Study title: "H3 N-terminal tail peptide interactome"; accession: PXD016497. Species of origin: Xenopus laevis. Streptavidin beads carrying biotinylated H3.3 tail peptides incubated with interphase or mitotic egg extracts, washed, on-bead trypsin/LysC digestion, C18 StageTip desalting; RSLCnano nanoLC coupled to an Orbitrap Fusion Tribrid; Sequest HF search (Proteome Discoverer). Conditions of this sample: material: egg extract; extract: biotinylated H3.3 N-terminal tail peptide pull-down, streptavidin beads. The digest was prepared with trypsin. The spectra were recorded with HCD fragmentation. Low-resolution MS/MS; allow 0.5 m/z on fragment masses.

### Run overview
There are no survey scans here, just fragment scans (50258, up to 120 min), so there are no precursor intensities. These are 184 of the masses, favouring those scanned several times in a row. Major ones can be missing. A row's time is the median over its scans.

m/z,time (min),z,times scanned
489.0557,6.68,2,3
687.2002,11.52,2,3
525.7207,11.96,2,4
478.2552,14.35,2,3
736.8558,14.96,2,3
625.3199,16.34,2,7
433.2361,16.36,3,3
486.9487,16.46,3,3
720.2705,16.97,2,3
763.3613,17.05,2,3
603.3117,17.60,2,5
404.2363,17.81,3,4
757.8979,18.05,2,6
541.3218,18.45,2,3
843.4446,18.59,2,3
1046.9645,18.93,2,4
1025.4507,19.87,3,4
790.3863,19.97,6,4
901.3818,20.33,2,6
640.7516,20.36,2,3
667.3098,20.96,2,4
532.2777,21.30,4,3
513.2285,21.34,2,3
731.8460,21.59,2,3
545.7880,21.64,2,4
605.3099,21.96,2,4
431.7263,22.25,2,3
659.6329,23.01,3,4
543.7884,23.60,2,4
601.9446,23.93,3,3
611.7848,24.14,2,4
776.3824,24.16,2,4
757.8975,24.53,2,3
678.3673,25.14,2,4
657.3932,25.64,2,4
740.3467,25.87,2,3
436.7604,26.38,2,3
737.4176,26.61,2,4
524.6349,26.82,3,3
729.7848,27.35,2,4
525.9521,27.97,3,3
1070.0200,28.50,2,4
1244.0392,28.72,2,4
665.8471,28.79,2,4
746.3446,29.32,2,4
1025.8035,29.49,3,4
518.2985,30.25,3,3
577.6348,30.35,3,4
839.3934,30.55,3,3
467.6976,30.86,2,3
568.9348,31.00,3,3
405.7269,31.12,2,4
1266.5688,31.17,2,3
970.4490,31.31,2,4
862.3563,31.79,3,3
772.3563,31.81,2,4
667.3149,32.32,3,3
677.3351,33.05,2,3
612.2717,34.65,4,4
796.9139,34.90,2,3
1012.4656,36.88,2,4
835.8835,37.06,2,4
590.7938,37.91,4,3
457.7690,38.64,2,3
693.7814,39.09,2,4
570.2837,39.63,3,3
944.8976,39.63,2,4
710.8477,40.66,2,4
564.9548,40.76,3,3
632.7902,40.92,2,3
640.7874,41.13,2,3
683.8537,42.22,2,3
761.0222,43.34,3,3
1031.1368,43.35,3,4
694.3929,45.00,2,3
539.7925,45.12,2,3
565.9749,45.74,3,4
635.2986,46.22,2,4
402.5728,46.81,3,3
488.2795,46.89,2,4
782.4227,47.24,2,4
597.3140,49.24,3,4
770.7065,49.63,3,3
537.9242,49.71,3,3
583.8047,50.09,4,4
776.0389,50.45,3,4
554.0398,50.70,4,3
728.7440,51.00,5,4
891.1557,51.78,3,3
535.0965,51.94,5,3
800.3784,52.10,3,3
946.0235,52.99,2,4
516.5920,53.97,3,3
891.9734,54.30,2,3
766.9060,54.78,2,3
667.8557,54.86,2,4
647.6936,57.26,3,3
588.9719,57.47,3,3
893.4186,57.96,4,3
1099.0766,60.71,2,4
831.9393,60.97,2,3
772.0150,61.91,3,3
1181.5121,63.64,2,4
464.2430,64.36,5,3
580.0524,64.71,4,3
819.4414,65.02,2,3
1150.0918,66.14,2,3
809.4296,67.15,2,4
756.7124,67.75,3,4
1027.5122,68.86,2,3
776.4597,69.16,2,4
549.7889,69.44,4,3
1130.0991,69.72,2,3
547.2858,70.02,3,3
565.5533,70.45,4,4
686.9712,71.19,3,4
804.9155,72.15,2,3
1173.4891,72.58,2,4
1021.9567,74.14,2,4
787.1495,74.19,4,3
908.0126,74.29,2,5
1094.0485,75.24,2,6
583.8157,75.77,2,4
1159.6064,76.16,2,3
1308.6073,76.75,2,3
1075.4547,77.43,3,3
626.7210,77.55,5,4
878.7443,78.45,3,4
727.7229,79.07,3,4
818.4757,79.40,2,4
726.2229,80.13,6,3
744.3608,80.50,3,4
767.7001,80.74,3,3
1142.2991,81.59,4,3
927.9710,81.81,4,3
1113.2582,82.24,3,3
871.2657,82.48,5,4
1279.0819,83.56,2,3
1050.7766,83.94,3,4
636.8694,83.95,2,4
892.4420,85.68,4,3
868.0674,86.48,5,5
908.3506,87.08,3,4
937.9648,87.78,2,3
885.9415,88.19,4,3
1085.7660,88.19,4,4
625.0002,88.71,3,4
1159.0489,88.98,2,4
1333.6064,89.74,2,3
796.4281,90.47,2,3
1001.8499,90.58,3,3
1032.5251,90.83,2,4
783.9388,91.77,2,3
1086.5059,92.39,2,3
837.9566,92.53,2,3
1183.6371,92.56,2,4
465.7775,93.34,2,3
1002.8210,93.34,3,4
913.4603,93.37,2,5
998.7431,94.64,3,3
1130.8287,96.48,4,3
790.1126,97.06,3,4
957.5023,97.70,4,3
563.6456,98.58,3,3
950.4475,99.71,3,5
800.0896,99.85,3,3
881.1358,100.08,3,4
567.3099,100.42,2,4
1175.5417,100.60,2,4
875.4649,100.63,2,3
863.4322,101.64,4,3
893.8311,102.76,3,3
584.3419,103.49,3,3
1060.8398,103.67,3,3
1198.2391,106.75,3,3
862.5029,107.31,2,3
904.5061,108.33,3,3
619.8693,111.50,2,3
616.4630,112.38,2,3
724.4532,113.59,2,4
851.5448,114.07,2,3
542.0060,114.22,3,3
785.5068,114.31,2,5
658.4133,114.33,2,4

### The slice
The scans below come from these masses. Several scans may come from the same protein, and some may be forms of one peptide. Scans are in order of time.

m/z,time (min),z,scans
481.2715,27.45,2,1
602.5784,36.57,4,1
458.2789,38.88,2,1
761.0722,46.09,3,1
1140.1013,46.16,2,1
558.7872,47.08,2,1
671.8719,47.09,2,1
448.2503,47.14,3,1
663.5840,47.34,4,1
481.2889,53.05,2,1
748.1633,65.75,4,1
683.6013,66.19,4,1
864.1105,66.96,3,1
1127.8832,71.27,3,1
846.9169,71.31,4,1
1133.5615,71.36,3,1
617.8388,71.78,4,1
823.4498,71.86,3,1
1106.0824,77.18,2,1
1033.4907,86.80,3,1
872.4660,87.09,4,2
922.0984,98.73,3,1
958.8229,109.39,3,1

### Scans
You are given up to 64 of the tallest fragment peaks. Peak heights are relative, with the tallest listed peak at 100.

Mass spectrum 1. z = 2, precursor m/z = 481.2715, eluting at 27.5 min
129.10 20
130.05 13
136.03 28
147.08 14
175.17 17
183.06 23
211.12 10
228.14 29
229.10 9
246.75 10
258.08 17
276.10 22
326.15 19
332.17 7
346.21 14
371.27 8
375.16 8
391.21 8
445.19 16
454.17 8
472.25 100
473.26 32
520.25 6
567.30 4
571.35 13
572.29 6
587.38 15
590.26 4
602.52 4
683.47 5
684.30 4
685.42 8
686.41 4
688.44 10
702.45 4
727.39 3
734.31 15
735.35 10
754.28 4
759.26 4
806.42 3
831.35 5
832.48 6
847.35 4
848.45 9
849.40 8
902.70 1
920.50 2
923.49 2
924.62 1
Best hit: LNYVPVEK - 99%
Source protein: Probable ATP-dependent RNA helicase DDX46 (ddx46.L, A0A8J0UNW0)
Identified fragments:
129.10  y1-H2O
136.03  immonium Y
147.08  y1
211.12  b2-NH3
228.14  b2
258.08  y2-H2O
276.10  y2
375.16  y3
391.21  b3
454.17  y4-H2O
571.35  y5
572.29  y5 M+1
587.38  b5
686.41  b6
734.31  y6
831.35  y7-NH3
848.45  y7

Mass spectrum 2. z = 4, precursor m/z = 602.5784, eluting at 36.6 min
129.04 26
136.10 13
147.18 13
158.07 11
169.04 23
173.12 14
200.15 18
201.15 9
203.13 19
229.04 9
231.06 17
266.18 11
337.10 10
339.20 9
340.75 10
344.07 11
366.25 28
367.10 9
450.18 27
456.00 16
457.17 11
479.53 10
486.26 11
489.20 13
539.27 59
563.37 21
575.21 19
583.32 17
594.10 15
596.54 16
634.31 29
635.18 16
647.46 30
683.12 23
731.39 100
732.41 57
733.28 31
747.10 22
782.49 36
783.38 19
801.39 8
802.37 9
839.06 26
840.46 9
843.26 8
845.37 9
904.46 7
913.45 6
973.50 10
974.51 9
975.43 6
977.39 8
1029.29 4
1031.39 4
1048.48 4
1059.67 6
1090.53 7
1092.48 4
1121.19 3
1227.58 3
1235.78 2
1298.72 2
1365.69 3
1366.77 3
Best hit: KHAYEKPTPIQAQAIPAIMSGR - 99%
Source protein: Probable ATP-dependent RNA helicase DDX46 (ddx46.L, A0A8J0UNW0)
Identified fragments:
136.10  immonium Y
158.07  y1-NH3
169.04  b3^2+
266.18  b2
337.10  b3
366.25  y7^2+
450.18  y4
563.37  y5
583.32  b10^2+
634.31  y6
635.18  y6 M+1
647.46  b11^2+
683.12  b12^2+
731.39  y7
732.41  y7 M+1
747.10  b13^2+
782.49  b14^2+
839.06  b15^2+

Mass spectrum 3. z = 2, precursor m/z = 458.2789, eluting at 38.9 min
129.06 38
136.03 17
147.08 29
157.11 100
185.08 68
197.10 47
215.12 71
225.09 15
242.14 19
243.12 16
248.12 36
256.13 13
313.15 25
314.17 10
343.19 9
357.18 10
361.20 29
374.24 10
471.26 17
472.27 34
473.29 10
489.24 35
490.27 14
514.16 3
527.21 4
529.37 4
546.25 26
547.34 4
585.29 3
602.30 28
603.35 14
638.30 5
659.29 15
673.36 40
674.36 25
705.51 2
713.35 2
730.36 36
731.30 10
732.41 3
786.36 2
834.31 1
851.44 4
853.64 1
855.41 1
Best hit: ELALQITK - 95%
Source protein: Probable ATP-dependent RNA helicase DDX46 (ddx46.L, A0A8J0UNW0)
Identified fragments:
129.06  y1-H2O
147.08  y1
215.12  a2
225.09  b2-H2O
243.12  b2
248.12  y2
314.17  b3
343.19  y3-H2O
361.20  y3
471.26  y4-H2O
472.27  y4-NH3
473.29  y4-NH3 M+1
489.24  y4
490.27  y4 M+1
527.21  a5
585.29  y5-NH3
602.30  y5
603.35  y5 M+1
673.36  y6
786.36  y7

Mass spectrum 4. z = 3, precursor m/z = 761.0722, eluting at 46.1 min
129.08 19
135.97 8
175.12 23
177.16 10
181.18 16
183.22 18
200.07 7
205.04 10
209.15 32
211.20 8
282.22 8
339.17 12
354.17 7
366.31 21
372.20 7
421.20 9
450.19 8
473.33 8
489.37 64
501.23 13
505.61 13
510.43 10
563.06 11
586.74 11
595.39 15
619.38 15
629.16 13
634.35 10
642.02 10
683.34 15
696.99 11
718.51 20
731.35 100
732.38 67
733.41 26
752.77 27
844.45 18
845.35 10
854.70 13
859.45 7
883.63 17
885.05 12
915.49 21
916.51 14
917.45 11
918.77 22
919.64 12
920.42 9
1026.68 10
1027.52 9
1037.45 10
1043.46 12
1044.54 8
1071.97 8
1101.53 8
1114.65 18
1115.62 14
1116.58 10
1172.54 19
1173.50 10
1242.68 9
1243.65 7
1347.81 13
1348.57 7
Best hit: HAYEKPTPIQAQAIPAIMSGR selected as M+2 - 95%
Source protein: Probable ATP-dependent RNA helicase DDX46 (ddx46.L, A0A8J0UNW0)
Identified fragments:
135.97  immonium Y
175.12  y1
181.18  a2
209.15  b2
282.22  y5^2+
354.17  b3-H2O
366.31  y7^2+
372.20  b3
450.19  y4
501.23  b4
629.16  b5
634.35  y6
683.34  b12^2+ or b19^3+
718.51  b13^2+
731.35  y7
844.45  y8
845.35  y8 M+1
859.45  b16^2+
915.49  y9
916.51  y9 M+1
1037.45  b9
1043.46  y10
1044.54  y10 M+1
1071.97  y20^2+
1114.65  y11
1115.62  y11 M+1
1242.68  y12
1243.65  y12 M+1

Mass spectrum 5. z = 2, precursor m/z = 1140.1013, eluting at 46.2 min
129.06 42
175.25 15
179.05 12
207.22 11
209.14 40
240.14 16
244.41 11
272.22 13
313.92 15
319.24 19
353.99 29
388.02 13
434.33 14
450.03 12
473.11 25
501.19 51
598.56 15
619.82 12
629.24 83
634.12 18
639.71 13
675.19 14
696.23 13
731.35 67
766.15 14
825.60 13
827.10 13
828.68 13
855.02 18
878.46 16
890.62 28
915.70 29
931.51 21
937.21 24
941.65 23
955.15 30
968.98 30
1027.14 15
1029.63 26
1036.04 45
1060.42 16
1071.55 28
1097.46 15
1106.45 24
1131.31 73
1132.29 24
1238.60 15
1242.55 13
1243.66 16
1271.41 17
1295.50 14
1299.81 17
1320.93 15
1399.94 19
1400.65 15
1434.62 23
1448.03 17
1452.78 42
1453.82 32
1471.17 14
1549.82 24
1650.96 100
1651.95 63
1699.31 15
Best hit: HAYEKPTPIQAQAIPAIMSGR - 99%
Source protein: Probable ATP-dependent RNA helicase DDX46 (ddx46.L, A0A8J0UNW0)
Identified fragments:
175.25  y1
209.14  b2
319.24  y3
473.11  a4
501.19  b4
629.24  b5
731.35  y7
1027.14  y19-H2O^2+
1036.04  y19^2+
1071.55  y20^2+
1131.31  parent-H2O^2+
1242.55  y12
1452.78  y14
1453.82  y14 M+1
1650.96  y16
1651.95  y16 M+1

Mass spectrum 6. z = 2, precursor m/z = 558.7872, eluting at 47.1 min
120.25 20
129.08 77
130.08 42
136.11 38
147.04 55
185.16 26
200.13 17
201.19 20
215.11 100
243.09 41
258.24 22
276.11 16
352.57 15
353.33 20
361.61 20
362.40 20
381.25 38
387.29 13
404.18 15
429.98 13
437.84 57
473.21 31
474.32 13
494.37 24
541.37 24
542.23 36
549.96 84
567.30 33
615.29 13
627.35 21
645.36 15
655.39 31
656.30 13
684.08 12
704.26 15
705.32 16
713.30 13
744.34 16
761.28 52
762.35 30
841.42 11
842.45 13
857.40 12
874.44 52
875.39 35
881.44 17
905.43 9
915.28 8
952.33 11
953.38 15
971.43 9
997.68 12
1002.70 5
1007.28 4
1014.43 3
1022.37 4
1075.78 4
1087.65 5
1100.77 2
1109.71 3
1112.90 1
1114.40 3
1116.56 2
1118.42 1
Best hit: ELLGHYQEK - 99%
Source protein: Probable ATP-dependent RNA helicase DDX46 (ddx46.L, A0A8J0UNW0)
Identified fragments:
129.08  y1-H2O
136.11  immonium Y
147.04  y1
215.11  a2
243.09  b2
276.11  y2
352.57  y5^2+
381.25  y6^2+
404.18  y3
437.84  y7^2+
494.37  y8^2+
549.96  parent-H2O^2+
567.30  y4
704.26  y5
713.30  b6
761.28  y6
762.35  y6 M+1
841.42  b7
857.40  y7-NH3
874.44  y7
875.39  y7 M+1
952.33  b8-H2O
953.38  b8-NH3

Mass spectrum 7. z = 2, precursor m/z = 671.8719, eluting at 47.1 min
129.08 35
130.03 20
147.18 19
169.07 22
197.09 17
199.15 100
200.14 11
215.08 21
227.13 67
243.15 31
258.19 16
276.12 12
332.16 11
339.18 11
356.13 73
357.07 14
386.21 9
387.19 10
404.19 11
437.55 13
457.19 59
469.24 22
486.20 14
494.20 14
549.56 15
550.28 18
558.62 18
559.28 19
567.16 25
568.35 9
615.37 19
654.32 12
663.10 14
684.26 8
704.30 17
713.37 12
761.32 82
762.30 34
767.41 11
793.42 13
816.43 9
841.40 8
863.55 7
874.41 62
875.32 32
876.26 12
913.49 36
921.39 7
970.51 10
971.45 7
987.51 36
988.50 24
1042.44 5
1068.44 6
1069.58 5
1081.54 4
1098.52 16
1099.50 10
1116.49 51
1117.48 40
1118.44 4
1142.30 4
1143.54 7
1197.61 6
Compared with scan 6, this peptide measures about 226.17 Da heavier. The peaks in common include that scan's y1, y2, y3, y4, y5, y6, y7 and y8^2+. Shifted by that mass: scan 6's b2 to 469.24 (b4 here).
Best hit: LLELLGHYQEK - 99%
Source protein: Probable ATP-dependent RNA helicase DDX46 (ddx46.L, A0A8J0UNW0)
Identified fragments:
129.08  y1-H2O
147.18  y1
199.15  a2
227.13  b2
258.19  y2-H2O
276.12  y2
339.18  b3-NH3
356.13  b3
357.07  b3 M+1
386.21  y3-H2O
387.19  y3-NH3
404.19  y3
469.24  b4
494.20  y8^2+
559.28  y9^2+
567.16  y4
568.35  y4 M+1
615.37  y10^2+
663.10  parent-H2O^2+
704.30  y5
761.32  y6
762.30  y6 M+1
874.41  y7
875.32  y7 M+1
921.39  b8-H2O
970.51  y8-NH3
971.45  y8-NH3 M+1
987.51  y8
988.50  y8 M+1
1098.52  y9-H2O
1116.49  y9
1117.48  y9 M+1

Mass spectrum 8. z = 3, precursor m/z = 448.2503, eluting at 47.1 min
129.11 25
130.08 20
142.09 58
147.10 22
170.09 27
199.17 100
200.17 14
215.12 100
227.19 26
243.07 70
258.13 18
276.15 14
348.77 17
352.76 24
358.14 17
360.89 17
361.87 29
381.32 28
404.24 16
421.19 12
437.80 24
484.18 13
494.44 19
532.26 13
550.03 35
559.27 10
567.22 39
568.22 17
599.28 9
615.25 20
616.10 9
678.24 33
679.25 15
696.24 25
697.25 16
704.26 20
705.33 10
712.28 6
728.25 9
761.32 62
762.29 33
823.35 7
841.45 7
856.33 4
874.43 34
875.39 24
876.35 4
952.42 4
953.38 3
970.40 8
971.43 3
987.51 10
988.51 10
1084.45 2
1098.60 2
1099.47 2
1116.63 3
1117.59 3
The same neutral mass as scan 7, in a different charge state and at about the same time. Recurring here: that scan's y5, y6, y7, y8, y8^2+, y9, y9^2+ and y10^2+.
Best hit: LLELLGHYQEK - 99%
Source protein: Probable ATP-dependent RNA helicase DDX46 (ddx46.L, A0A8J0UNW0)
Identified fragments:
129.11  y1-H2O
147.10  y1
199.17  a2
227.19  b2
258.13  y2-H2O
276.15  y2
352.76  y5^2+
381.32  y6^2+
404.24  y3
437.80  y7^2+
494.44  y8^2+
559.27  y9^2+
567.22  y4
568.22  y4 M+1
599.28  b10^2+
615.25  y10^2+
704.26  y5
705.33  y5 M+1
761.32  y6
762.29  y6 M+1
856.33  y7-H2O
874.43  y7
875.39  y7 M+1
970.40  y8-NH3
971.43  y8-NH3 M+1
987.51  y8
1098.60  y9-H2O
1099.47  y9-H2O M+1
1116.63  y9

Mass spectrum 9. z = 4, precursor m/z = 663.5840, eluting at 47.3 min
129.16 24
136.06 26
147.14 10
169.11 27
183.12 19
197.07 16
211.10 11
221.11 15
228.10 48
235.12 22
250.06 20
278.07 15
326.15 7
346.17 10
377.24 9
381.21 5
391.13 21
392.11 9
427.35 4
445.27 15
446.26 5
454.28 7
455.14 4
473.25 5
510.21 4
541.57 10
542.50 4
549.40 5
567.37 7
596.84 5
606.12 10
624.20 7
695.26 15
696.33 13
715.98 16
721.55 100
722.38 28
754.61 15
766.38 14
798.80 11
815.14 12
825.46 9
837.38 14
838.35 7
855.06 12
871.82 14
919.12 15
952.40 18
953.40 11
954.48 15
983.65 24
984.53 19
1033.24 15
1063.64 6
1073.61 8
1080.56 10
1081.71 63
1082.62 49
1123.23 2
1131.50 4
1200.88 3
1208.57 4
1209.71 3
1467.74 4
Against scan 1, the neutral mass is about 1689.78 Da heavier. Recurring here: that scan's b2, b3 and y1.
Best hit: LNYVPVEKLEEEKQDAAANESFK - 99%
Source protein: Probable ATP-dependent RNA helicase DDX46 (ddx46.L, A0A8J0UNW0)
Identified fragments:
129.16  y1-H2O
136.06  immonium Y
147.14  y1
211.10  b2-NH3
228.10  b2
381.21  y3
391.13  b3
473.25  b4-NH3
510.21  y4
567.37  b14^3+
624.20  y5
695.26  y6
721.55  y19^3+
754.61  y20^3+
766.38  y7
798.80  y14^2+
837.38  y8
838.35  y8 M+1
855.06  y15^2+
919.12  y16^2+
952.40  y9
953.40  y9 M+1
983.65  y17^2+
1033.24  y18^2+
1080.56  y10
1081.71  y19^2+
1131.50  y20^2+
1208.57  y11
1209.71  y11 M+1

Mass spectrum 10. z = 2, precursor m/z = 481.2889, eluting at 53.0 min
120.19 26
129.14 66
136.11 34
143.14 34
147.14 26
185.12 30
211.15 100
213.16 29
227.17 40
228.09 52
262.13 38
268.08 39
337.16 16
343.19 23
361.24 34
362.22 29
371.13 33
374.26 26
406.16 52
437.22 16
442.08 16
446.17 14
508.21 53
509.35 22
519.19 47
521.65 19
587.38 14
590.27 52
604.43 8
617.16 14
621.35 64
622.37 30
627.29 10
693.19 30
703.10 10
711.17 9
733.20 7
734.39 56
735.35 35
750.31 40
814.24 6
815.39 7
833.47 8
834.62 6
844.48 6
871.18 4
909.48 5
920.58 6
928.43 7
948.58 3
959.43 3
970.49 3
Best hit: GAVIIFVDK - 99%
Source protein: Probable ATP-dependent RNA helicase DDX46 (ddx46.L, A0A8J0UNW0)
Identified fragments:
120.19  immonium F
129.14  b2 or y1-H2O
147.14  y1
228.09  b3
262.13  y2
343.19  y3-H2O
361.24  y3
508.21  y4
509.35  y4 M+1
621.35  y5
622.37  y5 M+1
734.39  y6
815.39  b8
833.47  y7

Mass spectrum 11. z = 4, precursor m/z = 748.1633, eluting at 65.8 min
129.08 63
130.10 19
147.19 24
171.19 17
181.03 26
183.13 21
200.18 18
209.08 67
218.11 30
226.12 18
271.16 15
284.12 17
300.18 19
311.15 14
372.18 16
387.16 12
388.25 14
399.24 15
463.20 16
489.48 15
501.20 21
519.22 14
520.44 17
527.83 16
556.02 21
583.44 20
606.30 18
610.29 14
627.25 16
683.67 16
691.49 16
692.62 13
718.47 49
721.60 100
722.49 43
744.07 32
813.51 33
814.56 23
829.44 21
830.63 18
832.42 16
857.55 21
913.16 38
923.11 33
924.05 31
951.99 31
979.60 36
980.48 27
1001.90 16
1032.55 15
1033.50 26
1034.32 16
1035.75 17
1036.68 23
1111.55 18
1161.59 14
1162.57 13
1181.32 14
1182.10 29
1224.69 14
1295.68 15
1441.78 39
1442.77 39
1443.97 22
Relative to scan 5, the neutral mass is about 710.44 Da heavier. Recurring here: scan 5's b2 and b4. Moved by the same mass: that scan's y7 to 1441.78 (y14 here).
Best hit: HAYEKPTPIQAQAIPAIMSGRDLIGIAK - 99%
Source protein: Probable ATP-dependent RNA helicase DDX46 (ddx46.L, A0A8J0UNW0)
Identified fragments:
129.08  y1-H2O
147.19  y1
181.03  a2
200.18  y2-H2O
209.08  b2
218.11  y2
372.18  b3
388.25  y4
501.20  b4
519.22  b9^2+ or y15^3+
583.44  b10^2+
718.47  b13^2+
721.60  y14^2+
813.51  y16^2+
913.16  y18^2+
951.99  y27^3+
1033.50  y20^2+
1181.32  y23^2+
1441.78  y14
1442.77  y14 M+1

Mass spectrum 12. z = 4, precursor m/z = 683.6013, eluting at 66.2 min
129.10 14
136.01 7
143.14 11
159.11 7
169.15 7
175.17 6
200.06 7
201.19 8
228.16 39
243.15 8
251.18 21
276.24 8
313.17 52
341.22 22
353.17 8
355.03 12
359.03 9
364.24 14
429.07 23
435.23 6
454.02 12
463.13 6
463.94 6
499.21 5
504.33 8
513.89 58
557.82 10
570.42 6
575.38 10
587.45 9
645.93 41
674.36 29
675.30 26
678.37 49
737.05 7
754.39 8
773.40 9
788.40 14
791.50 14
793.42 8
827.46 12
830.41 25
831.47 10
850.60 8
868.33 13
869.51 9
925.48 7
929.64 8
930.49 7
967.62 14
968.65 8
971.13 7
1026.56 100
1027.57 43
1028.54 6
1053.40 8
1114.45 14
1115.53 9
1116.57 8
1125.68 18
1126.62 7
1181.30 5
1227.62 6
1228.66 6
Best hit: LHIAQDINQDNLELFVNSYNSRK - 99%
Source protein: Protein NDRG3 (ndrg3, Q6GQL1)
Identified fragments:
129.10  y1-H2O
136.01  immonium Y
251.18  b2
364.24  b3
435.23  b4
504.33  y4
557.82  y9^2+
678.37  b6
754.39  y6
773.40  b7-H2O
791.50  b7
868.33  y7
869.51  y7 M+1
967.62  y8
968.65  y8 M+1
971.13  y16^2+
1114.45  y9 or b19^2+
1227.62  y10
1228.66  y10 M+1

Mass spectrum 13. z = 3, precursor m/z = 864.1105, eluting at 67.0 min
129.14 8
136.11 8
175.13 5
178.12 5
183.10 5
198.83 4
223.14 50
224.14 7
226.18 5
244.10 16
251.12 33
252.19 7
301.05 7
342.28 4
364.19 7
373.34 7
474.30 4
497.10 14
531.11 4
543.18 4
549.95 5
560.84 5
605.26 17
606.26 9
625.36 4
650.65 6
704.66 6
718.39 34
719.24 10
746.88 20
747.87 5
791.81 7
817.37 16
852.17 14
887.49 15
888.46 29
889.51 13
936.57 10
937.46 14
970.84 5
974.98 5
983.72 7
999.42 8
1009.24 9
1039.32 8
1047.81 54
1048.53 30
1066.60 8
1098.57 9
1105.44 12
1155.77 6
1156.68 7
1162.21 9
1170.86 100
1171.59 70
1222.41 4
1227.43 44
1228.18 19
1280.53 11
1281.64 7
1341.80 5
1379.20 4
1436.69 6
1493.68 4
Best hit: HIMDQRPLEEGEGPIAVIMTPTR - 99%
Source protein: Probable ATP-dependent RNA helicase DDX46 (ddx46.L, A0A8J0UNW0)
Identified fragments:
175.13  y1
223.14  a2
251.12  b2
364.19  b3-H2O
474.30  y4
497.10  b4
549.95  y10^2+
560.84  b9^2+
605.26  y5
606.26  y5 M+1
718.39  y6
719.24  y6 M+1
746.88  b13^2+
817.37  y7
852.17  b15^2+
887.49  b16^2+
888.46  y8
889.51  y8 M+1
937.46  b17^2+
1047.81  y19^2+
1098.57  y10
1105.44  y20^2+
1170.86  y21^2+
1227.43  y22^2+
1341.80  y13

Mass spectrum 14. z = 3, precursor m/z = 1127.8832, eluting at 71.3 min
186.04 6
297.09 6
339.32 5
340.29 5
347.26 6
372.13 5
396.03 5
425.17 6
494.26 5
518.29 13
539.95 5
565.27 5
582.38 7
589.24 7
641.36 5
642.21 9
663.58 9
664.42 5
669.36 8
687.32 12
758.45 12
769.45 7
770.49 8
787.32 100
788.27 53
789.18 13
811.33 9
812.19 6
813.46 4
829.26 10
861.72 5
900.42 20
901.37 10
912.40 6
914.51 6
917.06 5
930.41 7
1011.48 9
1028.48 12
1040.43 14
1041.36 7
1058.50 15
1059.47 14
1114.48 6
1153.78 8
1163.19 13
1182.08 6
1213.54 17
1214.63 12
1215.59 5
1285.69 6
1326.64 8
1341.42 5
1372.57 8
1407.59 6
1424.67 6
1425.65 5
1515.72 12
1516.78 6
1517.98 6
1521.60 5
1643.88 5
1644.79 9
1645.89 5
Best hit: DMTGPGGAAATGAPGIVGGTVGAGSSANAQLPTAGNAEK - 90%
Source protein: Probable ATP-dependent RNA helicase DDX46 (ddx46.L, A0A8J0UNW0)
Identified fragments:
347.26  y3
518.29  y5
589.24  y6
663.58  b16^2+
687.32  b8
758.45  y16^2+ or b9
787.32  y8
788.27  y8 M+1
811.33  b10-H2O or b20-H2O^2+
829.26  b10
900.42  y9
901.37  y9 M+1
912.40  b11-H2O
930.41  b11
1011.48  y10-NH3
1028.48  y10
1040.43  b13-H2O or b26-H2O^2+
1058.50  b13
1213.54  y12
1214.63  y12 M+1
1424.67  b17
1425.65  b17 M+1
1515.72  y16
1516.78  y16 M+1
1643.88  y18

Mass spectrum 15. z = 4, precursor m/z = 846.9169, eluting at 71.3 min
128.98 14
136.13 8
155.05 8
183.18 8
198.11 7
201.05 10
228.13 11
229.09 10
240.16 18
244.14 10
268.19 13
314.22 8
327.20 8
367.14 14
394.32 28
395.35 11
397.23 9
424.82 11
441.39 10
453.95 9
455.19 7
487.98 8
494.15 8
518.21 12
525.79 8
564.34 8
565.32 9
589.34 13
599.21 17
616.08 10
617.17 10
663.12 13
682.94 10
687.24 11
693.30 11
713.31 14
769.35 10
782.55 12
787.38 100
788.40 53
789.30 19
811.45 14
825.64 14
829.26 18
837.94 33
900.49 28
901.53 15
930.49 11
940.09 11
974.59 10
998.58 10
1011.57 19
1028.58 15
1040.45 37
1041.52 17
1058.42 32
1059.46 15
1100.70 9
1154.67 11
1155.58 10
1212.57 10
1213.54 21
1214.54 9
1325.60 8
Best hit: DMTGPGGAAATGAPGIVGGTVGAGSSANAQLPTAGNAEK selected as M+3 - 90%
Source protein: Probable ATP-dependent RNA helicase DDX46 (ddx46.L, A0A8J0UNW0)
Identified fragments:
394.32  y8^2+
494.15  b12^2+
518.21  y5
589.34  y6
616.08  b7
687.24  b8
769.35  y8-H2O
787.38  y8
788.40  y8 M+1
811.45  b20-H2O^2+ or b10-H2O
829.26  b10
900.49  y9
901.53  y9 M+1
930.49  b11
1011.57  y10-NH3
1028.58  y10
1040.45  b13-H2O or b26-H2O^2+
1058.42  b13
1059.46  b13 M+1
1212.57  b15
1213.54  y12
1214.54  y12 M+1
1325.60  b16

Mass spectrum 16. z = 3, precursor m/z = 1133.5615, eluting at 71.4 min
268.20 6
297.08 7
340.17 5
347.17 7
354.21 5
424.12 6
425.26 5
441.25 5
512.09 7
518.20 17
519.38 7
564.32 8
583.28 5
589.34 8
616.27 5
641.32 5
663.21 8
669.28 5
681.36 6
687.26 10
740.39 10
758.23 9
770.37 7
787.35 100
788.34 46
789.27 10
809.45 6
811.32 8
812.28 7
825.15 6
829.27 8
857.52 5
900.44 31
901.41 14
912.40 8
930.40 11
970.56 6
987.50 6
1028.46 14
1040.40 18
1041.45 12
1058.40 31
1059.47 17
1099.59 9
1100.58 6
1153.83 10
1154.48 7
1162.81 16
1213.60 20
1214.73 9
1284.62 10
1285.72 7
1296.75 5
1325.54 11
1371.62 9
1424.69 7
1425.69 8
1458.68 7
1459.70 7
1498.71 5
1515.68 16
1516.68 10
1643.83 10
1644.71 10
Best hit: DMTGPGGAAATGAP(+15.99)GIVGGTVGAGSSANAQLPTAGNAEK selected as M+1 - 90%
Source protein: Probable ATP-dependent RNA helicase DDX46 (ddx46.L, A0A8J0UNW0)
Identified fragments:
347.17  y3
518.20  y5
519.38  y5 M+1
589.34  y6
616.27  b7
669.28  b8-H2O
687.26  b8
758.23  b9
770.37  y8-NH3
787.35  y8
788.34  y8 M+1
811.32  b10-H2O
829.27  b10
900.44  y9
901.41  y9 M+1
912.40  b11-H2O
930.40  b11
987.50  b12
1028.46  y10
1040.40  b13-H2O
1041.45  b13-H2O M+1
1058.40  b13
1059.47  b13 M+1
1099.59  y11
1100.58  y11 M+1
1213.60  y12
1214.73  y12 M+1
1284.62  y13
1285.72  y13 M+1
1371.62  y14
1458.68  y15
1459.70  y15 M+1
1498.71  y16-NH3
1515.68  y16
1516.68  y16 M+1
1643.83  y18
1644.71  y18 M+1

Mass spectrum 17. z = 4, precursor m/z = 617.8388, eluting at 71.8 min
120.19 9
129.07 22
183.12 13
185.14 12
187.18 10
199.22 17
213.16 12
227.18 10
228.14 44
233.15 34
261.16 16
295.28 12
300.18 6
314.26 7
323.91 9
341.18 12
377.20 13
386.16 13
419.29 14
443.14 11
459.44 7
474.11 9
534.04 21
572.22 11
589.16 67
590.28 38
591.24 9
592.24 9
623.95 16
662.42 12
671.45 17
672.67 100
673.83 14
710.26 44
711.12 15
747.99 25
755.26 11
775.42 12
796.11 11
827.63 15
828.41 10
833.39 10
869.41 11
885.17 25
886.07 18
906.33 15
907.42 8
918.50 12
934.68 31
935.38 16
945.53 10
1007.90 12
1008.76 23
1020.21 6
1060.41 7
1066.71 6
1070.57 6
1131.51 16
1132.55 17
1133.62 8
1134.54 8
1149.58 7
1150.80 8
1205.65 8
Best hit: GAVIIFVDKQEHADGLLKDLMR - 99%
Source protein: Probable ATP-dependent RNA helicase DDX46 (ddx46.L, A0A8J0UNW0)
Identified fragments:
120.19  immonium F
129.07  b2
228.14  b3
341.18  b4
419.29  y3
662.42  y5
672.67  y17^3+
710.26  y18^3+
747.99  y19^3+
775.42  y6
827.63  y14^2+
885.17  y15^2+
934.68  y16^2+
945.53  y8
1007.90  y17^2+
1131.51  y10

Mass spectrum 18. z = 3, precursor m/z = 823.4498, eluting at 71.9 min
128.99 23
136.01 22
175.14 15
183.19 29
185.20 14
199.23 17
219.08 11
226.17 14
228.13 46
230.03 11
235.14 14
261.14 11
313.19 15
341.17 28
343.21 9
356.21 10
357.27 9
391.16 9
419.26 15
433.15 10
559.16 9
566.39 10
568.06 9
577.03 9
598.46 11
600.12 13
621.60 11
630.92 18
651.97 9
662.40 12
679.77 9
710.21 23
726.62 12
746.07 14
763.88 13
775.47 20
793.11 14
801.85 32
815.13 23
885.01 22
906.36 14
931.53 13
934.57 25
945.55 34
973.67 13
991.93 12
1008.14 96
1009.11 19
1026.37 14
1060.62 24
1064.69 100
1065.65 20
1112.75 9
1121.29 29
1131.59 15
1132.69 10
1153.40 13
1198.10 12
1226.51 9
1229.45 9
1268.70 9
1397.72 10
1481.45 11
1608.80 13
The same neutral mass as scan 17, at another charge and at about the same time. Shared peaks include that scan's y5, y6, y8, y10, y15^2+, y16^2+, y17^2+ and y18^3+.
Best hit: GAVIIFVDKQEHADGLLKDLMR - 99%
Source protein: Probable ATP-dependent RNA helicase DDX46 (ddx46.L, A0A8J0UNW0)
Identified fragments:
128.99  b2
175.14  y1
228.13  b3
313.19  a4
341.17  b4
419.26  y3
566.39  y10^2+
662.40  y5
710.21  y18^3+
763.88  y13^2+
775.47  y6
885.01  y15^2+
934.57  y16^2+
945.55  y8
1008.14  y17^2+
1060.62  y9
1064.69  y18^2+
1121.29  y19^2+
1131.59  y10
1132.69  y10 M+1
1268.70  y11
1397.72  y12

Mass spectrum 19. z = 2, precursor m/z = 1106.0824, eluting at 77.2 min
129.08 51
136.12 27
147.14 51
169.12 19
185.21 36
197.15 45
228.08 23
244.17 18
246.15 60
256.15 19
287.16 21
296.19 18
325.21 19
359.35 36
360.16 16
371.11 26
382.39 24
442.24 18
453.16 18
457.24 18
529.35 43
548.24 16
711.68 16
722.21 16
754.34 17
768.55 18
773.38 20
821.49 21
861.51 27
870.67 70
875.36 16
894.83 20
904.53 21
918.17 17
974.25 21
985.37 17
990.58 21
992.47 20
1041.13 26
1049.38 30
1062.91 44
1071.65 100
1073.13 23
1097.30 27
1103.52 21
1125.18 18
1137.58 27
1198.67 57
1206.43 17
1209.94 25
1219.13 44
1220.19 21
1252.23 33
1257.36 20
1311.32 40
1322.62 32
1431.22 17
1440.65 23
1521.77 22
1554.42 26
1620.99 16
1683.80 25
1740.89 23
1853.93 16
Best hit: MTTEEVTSYRLELEGIIVK - 90%
Source protein: Probable ATP-dependent RNA helicase DDX46 (ddx46.L, A0A8J0UNW0)
Identified fragments:
129.08  y1-H2O
136.12  immonium Y
147.14  y1
228.08  y2-H2O
246.15  y2
359.35  y3
529.35  y5
754.34  y7-NH3
861.51  b8-H2O
870.67  b15^2+
875.36  y15^2+
1097.30  parent-H2O^2+
1198.67  b10
1440.65  b12

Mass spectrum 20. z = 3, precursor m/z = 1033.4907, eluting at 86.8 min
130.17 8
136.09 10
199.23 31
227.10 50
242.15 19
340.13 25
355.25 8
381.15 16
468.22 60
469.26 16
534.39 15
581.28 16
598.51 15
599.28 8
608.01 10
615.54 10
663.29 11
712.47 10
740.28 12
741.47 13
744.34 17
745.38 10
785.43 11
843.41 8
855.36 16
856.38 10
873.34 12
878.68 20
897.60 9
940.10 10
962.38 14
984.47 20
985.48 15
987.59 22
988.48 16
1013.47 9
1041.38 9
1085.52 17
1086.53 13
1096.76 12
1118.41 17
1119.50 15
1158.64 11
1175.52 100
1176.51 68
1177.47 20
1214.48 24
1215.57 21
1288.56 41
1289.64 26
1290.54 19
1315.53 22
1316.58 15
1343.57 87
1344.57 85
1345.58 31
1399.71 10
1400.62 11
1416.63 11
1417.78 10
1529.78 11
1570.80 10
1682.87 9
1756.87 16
Best hit: LLDRNQDETEEPELQLGMNEYLSSFK - 99%
Source protein: Chromodomain helicase DNA binding protein 4 L homeolog isoform X1 (chd4.L, A0A8J0T5U5)
Identified fragments:
136.09  immonium Y
199.23  a2
227.10  b2
381.15  y3
468.22  y4
469.26  y4 M+1
581.28  y5
608.01  b10^2+
740.28  b6
744.34  y6
745.38  y6 M+1
785.43  b13^2+
855.36  b7
873.34  y7
878.68  y15^2+
962.38  b16^2+
984.47  b8
985.48  b8 M+1
987.59  y8
988.48  y8 M+1
1085.52  b9
1086.53  b9 M+1
1118.41  y9
1119.50  y9 M+1
1175.52  y10
1176.51  y10 M+1
1214.48  b10
1215.57  b10 M+1
1288.56  y11
1289.64  y11 M+1
1315.53  a11
1343.57  b11
1344.57  b11 M+1
1399.71  y12-NH3
1400.62  y12-NH3 M+1
1416.63  y12
1417.78  y12 M+1
1529.78  y13
1682.87  b14

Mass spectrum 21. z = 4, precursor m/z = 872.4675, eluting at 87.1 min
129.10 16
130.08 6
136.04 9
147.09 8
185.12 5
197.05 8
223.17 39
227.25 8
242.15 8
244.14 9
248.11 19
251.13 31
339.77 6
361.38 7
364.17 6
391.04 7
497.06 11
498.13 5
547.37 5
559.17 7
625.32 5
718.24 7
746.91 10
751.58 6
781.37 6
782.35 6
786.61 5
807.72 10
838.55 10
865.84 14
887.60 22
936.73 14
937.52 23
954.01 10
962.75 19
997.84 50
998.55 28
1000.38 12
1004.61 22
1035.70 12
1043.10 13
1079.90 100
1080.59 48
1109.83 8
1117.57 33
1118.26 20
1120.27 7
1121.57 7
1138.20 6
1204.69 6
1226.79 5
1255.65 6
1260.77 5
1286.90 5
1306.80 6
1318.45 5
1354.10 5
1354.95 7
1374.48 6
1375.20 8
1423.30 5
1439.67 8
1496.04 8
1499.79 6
Relative to scan 13, this peptide measures about 896.53 Da heavier. Recurring here: scan 13's b2, b4 and b16^2+. Shifted by that mass, divided by the ion's charge: scan 13's y10^2+ to 998.55 (y18^2+ here), y19^2+ to 1496.04 (y27^2+ here).
Best hit: HIMDQRPLEEGEGPIAVIMTPTRELALQITK - 99%
Source protein: Probable ATP-dependent RNA helicase DDX46 (ddx46.L, A0A8J0UNW0)
Identified fragments:
129.10  y1-H2O
147.09  y1
223.17  a2
248.11  y2
251.13  b2
361.38  y3
364.17  b3-H2O
497.06  b4
718.24  b12^2+
746.91  b13^2+ or y21^3+
751.58  y13^2+
781.37  b6
786.61  y7
887.60  b16^2+
936.73  b17^2+
962.75  b26^3+
998.55  y18^2+
1000.38  b27^3+
1043.10  b28^3+
1079.90  y29^3+
1080.59  b29^3+
1109.83  b20^2+
1117.57  y30^3+
1286.90  b23^2+
1306.80  b11
1496.04  y27^2+
1499.79  b27^2+

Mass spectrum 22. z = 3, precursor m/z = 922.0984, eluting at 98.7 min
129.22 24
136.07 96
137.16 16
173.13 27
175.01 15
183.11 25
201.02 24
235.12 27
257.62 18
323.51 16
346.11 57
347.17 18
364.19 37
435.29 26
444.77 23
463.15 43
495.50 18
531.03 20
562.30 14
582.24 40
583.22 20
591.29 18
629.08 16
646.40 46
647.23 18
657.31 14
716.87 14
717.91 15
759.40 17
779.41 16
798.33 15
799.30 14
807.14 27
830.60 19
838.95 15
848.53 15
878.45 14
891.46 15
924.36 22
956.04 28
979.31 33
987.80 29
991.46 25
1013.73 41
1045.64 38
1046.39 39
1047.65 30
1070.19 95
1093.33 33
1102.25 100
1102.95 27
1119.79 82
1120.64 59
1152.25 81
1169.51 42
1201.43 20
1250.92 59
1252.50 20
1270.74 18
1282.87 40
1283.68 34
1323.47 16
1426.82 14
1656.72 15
Best hit: VTYVVLDEADRMFDMGFEPQVM(+15.99)R - 90%
Source protein: Probable ATP-dependent RNA helicase DDX46 (ddx46.L, A0A8J0UNW0)
Identified fragments:
136.07  immonium Y
173.13  a2
175.01  y1
183.11  b2-H2O
201.02  b2
346.11  b3-H2O
364.19  b3
435.29  a4
463.15  b4
562.30  b5
646.40  y5
647.23  y5 M+1
657.31  b6-H2O
830.60  y13^2+
891.46  a8
979.31  y8
987.80  y16^2+
1045.64  y17^2+
1102.25  y18^2+
1201.43  y20^2+
1282.87  y21^2+

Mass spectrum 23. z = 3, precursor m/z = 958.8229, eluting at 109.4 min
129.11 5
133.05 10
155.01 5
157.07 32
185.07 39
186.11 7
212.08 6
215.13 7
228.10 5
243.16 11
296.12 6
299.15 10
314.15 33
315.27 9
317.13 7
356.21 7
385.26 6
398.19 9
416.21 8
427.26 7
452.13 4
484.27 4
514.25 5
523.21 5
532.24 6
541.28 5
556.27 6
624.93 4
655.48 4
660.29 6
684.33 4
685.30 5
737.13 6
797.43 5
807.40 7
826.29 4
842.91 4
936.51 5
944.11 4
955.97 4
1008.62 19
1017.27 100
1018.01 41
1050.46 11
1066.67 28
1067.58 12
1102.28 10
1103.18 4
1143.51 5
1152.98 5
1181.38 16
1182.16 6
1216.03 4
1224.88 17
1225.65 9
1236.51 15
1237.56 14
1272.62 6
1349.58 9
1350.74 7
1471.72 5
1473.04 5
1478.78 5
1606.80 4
Best hit: ALELSGTAVPSELEQLWNEFKEQQK - 99%
Source protein: Probable ATP-dependent RNA helicase DDX46 (ddx46.L, A0A8J0UNW0)
Identified fragments:
157.07  a2
185.07  b2
296.12  b3-H2O
314.15  b3
385.26  y3-H2O
427.26  b4
532.24  y4
660.29  y5
807.40  y6
936.51  y7
1017.27  y16^2+
1050.46  y8
1066.67  y17^2+
1102.28  y18^2+
1143.51  y19-H2O^2+
1181.38  y20^2+
1224.88  y21^2+
1236.51  y9
1237.56  y9 M+1
1349.58  y10
1350.74  y10 M+1
1606.80  y12

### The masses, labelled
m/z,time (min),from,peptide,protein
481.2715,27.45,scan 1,LNYVPVEK,ddx46.L
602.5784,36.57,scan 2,KHAYEKPTPIQAQAIPAIMSGR,ddx46.L
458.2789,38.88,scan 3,ELALQITK,ddx46.L
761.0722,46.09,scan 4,HAYEKPTPIQAQAIPAIMSGR selected as M+2,ddx46.L
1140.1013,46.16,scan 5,HAYEKPTPIQAQAIPAIMSGR,ddx46.L
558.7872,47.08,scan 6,ELLGHYQEK,ddx46.L
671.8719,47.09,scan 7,LLELLGHYQEK,ddx46.L
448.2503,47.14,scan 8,LLELLGHYQEK,ddx46.L
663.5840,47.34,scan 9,LNYVPVEKLEEEKQDAAANESFK,ddx46.L
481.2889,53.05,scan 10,GAVIIFVDK,ddx46.L
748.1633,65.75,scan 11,HAYEKPTPIQAQAIPAIMSGRDLIGIAK,ddx46.L
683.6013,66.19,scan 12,LHIAQDINQDNLELFVNSYNSRK,ndrg3
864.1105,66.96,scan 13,HIMDQRPLEEGEGPIAVIMTPTR,ddx46.L
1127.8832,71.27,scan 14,DMTGPGGAAATGAPGIVGGTVGAGSSANAQLPTAGNAEK,ddx46.L
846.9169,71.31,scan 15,DMTGPGGAAATGAPGIVGGTVGAGSSANAQLPTAGNAEK selected as M+3,ddx46.L
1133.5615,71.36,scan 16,DMTGPGGAAATGAP(+15.99)GIVGGTVGAGSSANAQLPTAGNAEK selected as M+1,ddx46.L
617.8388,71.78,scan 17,GAVIIFVDKQEHADGLLKDLMR,ddx46.L
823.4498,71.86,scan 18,GAVIIFVDKQEHADGLLKDLMR,ddx46.L
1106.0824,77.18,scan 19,MTTEEVTSYRLELEGIIVK,ddx46.L
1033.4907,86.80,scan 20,LLDRNQDETEEPELQLGMNEYLSSFK,chd4.L
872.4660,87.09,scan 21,HIMDQRPLEEGEGPIAVIMTPTRELALQITK,ddx46.L
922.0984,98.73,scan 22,VTYVVLDEADRMFDMGFEPQVM(+15.99)R,ddx46.L
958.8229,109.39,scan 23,ALELSGTAVPSELEQLWNEFKEQQK,ddx46.L

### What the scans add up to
- Scans 1, 2, 3, 4, 5, 6, 7, 8, 9, 10, 11, 13, 14, 15, 16, 17, 18, 19, 21, 22 and 23: 16 peptides of Probable ATP-dependent RNA helicase DDX46 (ddx46.L, A0A8J0UNW0). These scans cover residues 344-362, 388-416, 432-462, 522-544, 608-640, 736-760, 828-866 and 926-948 of its 1049 residues.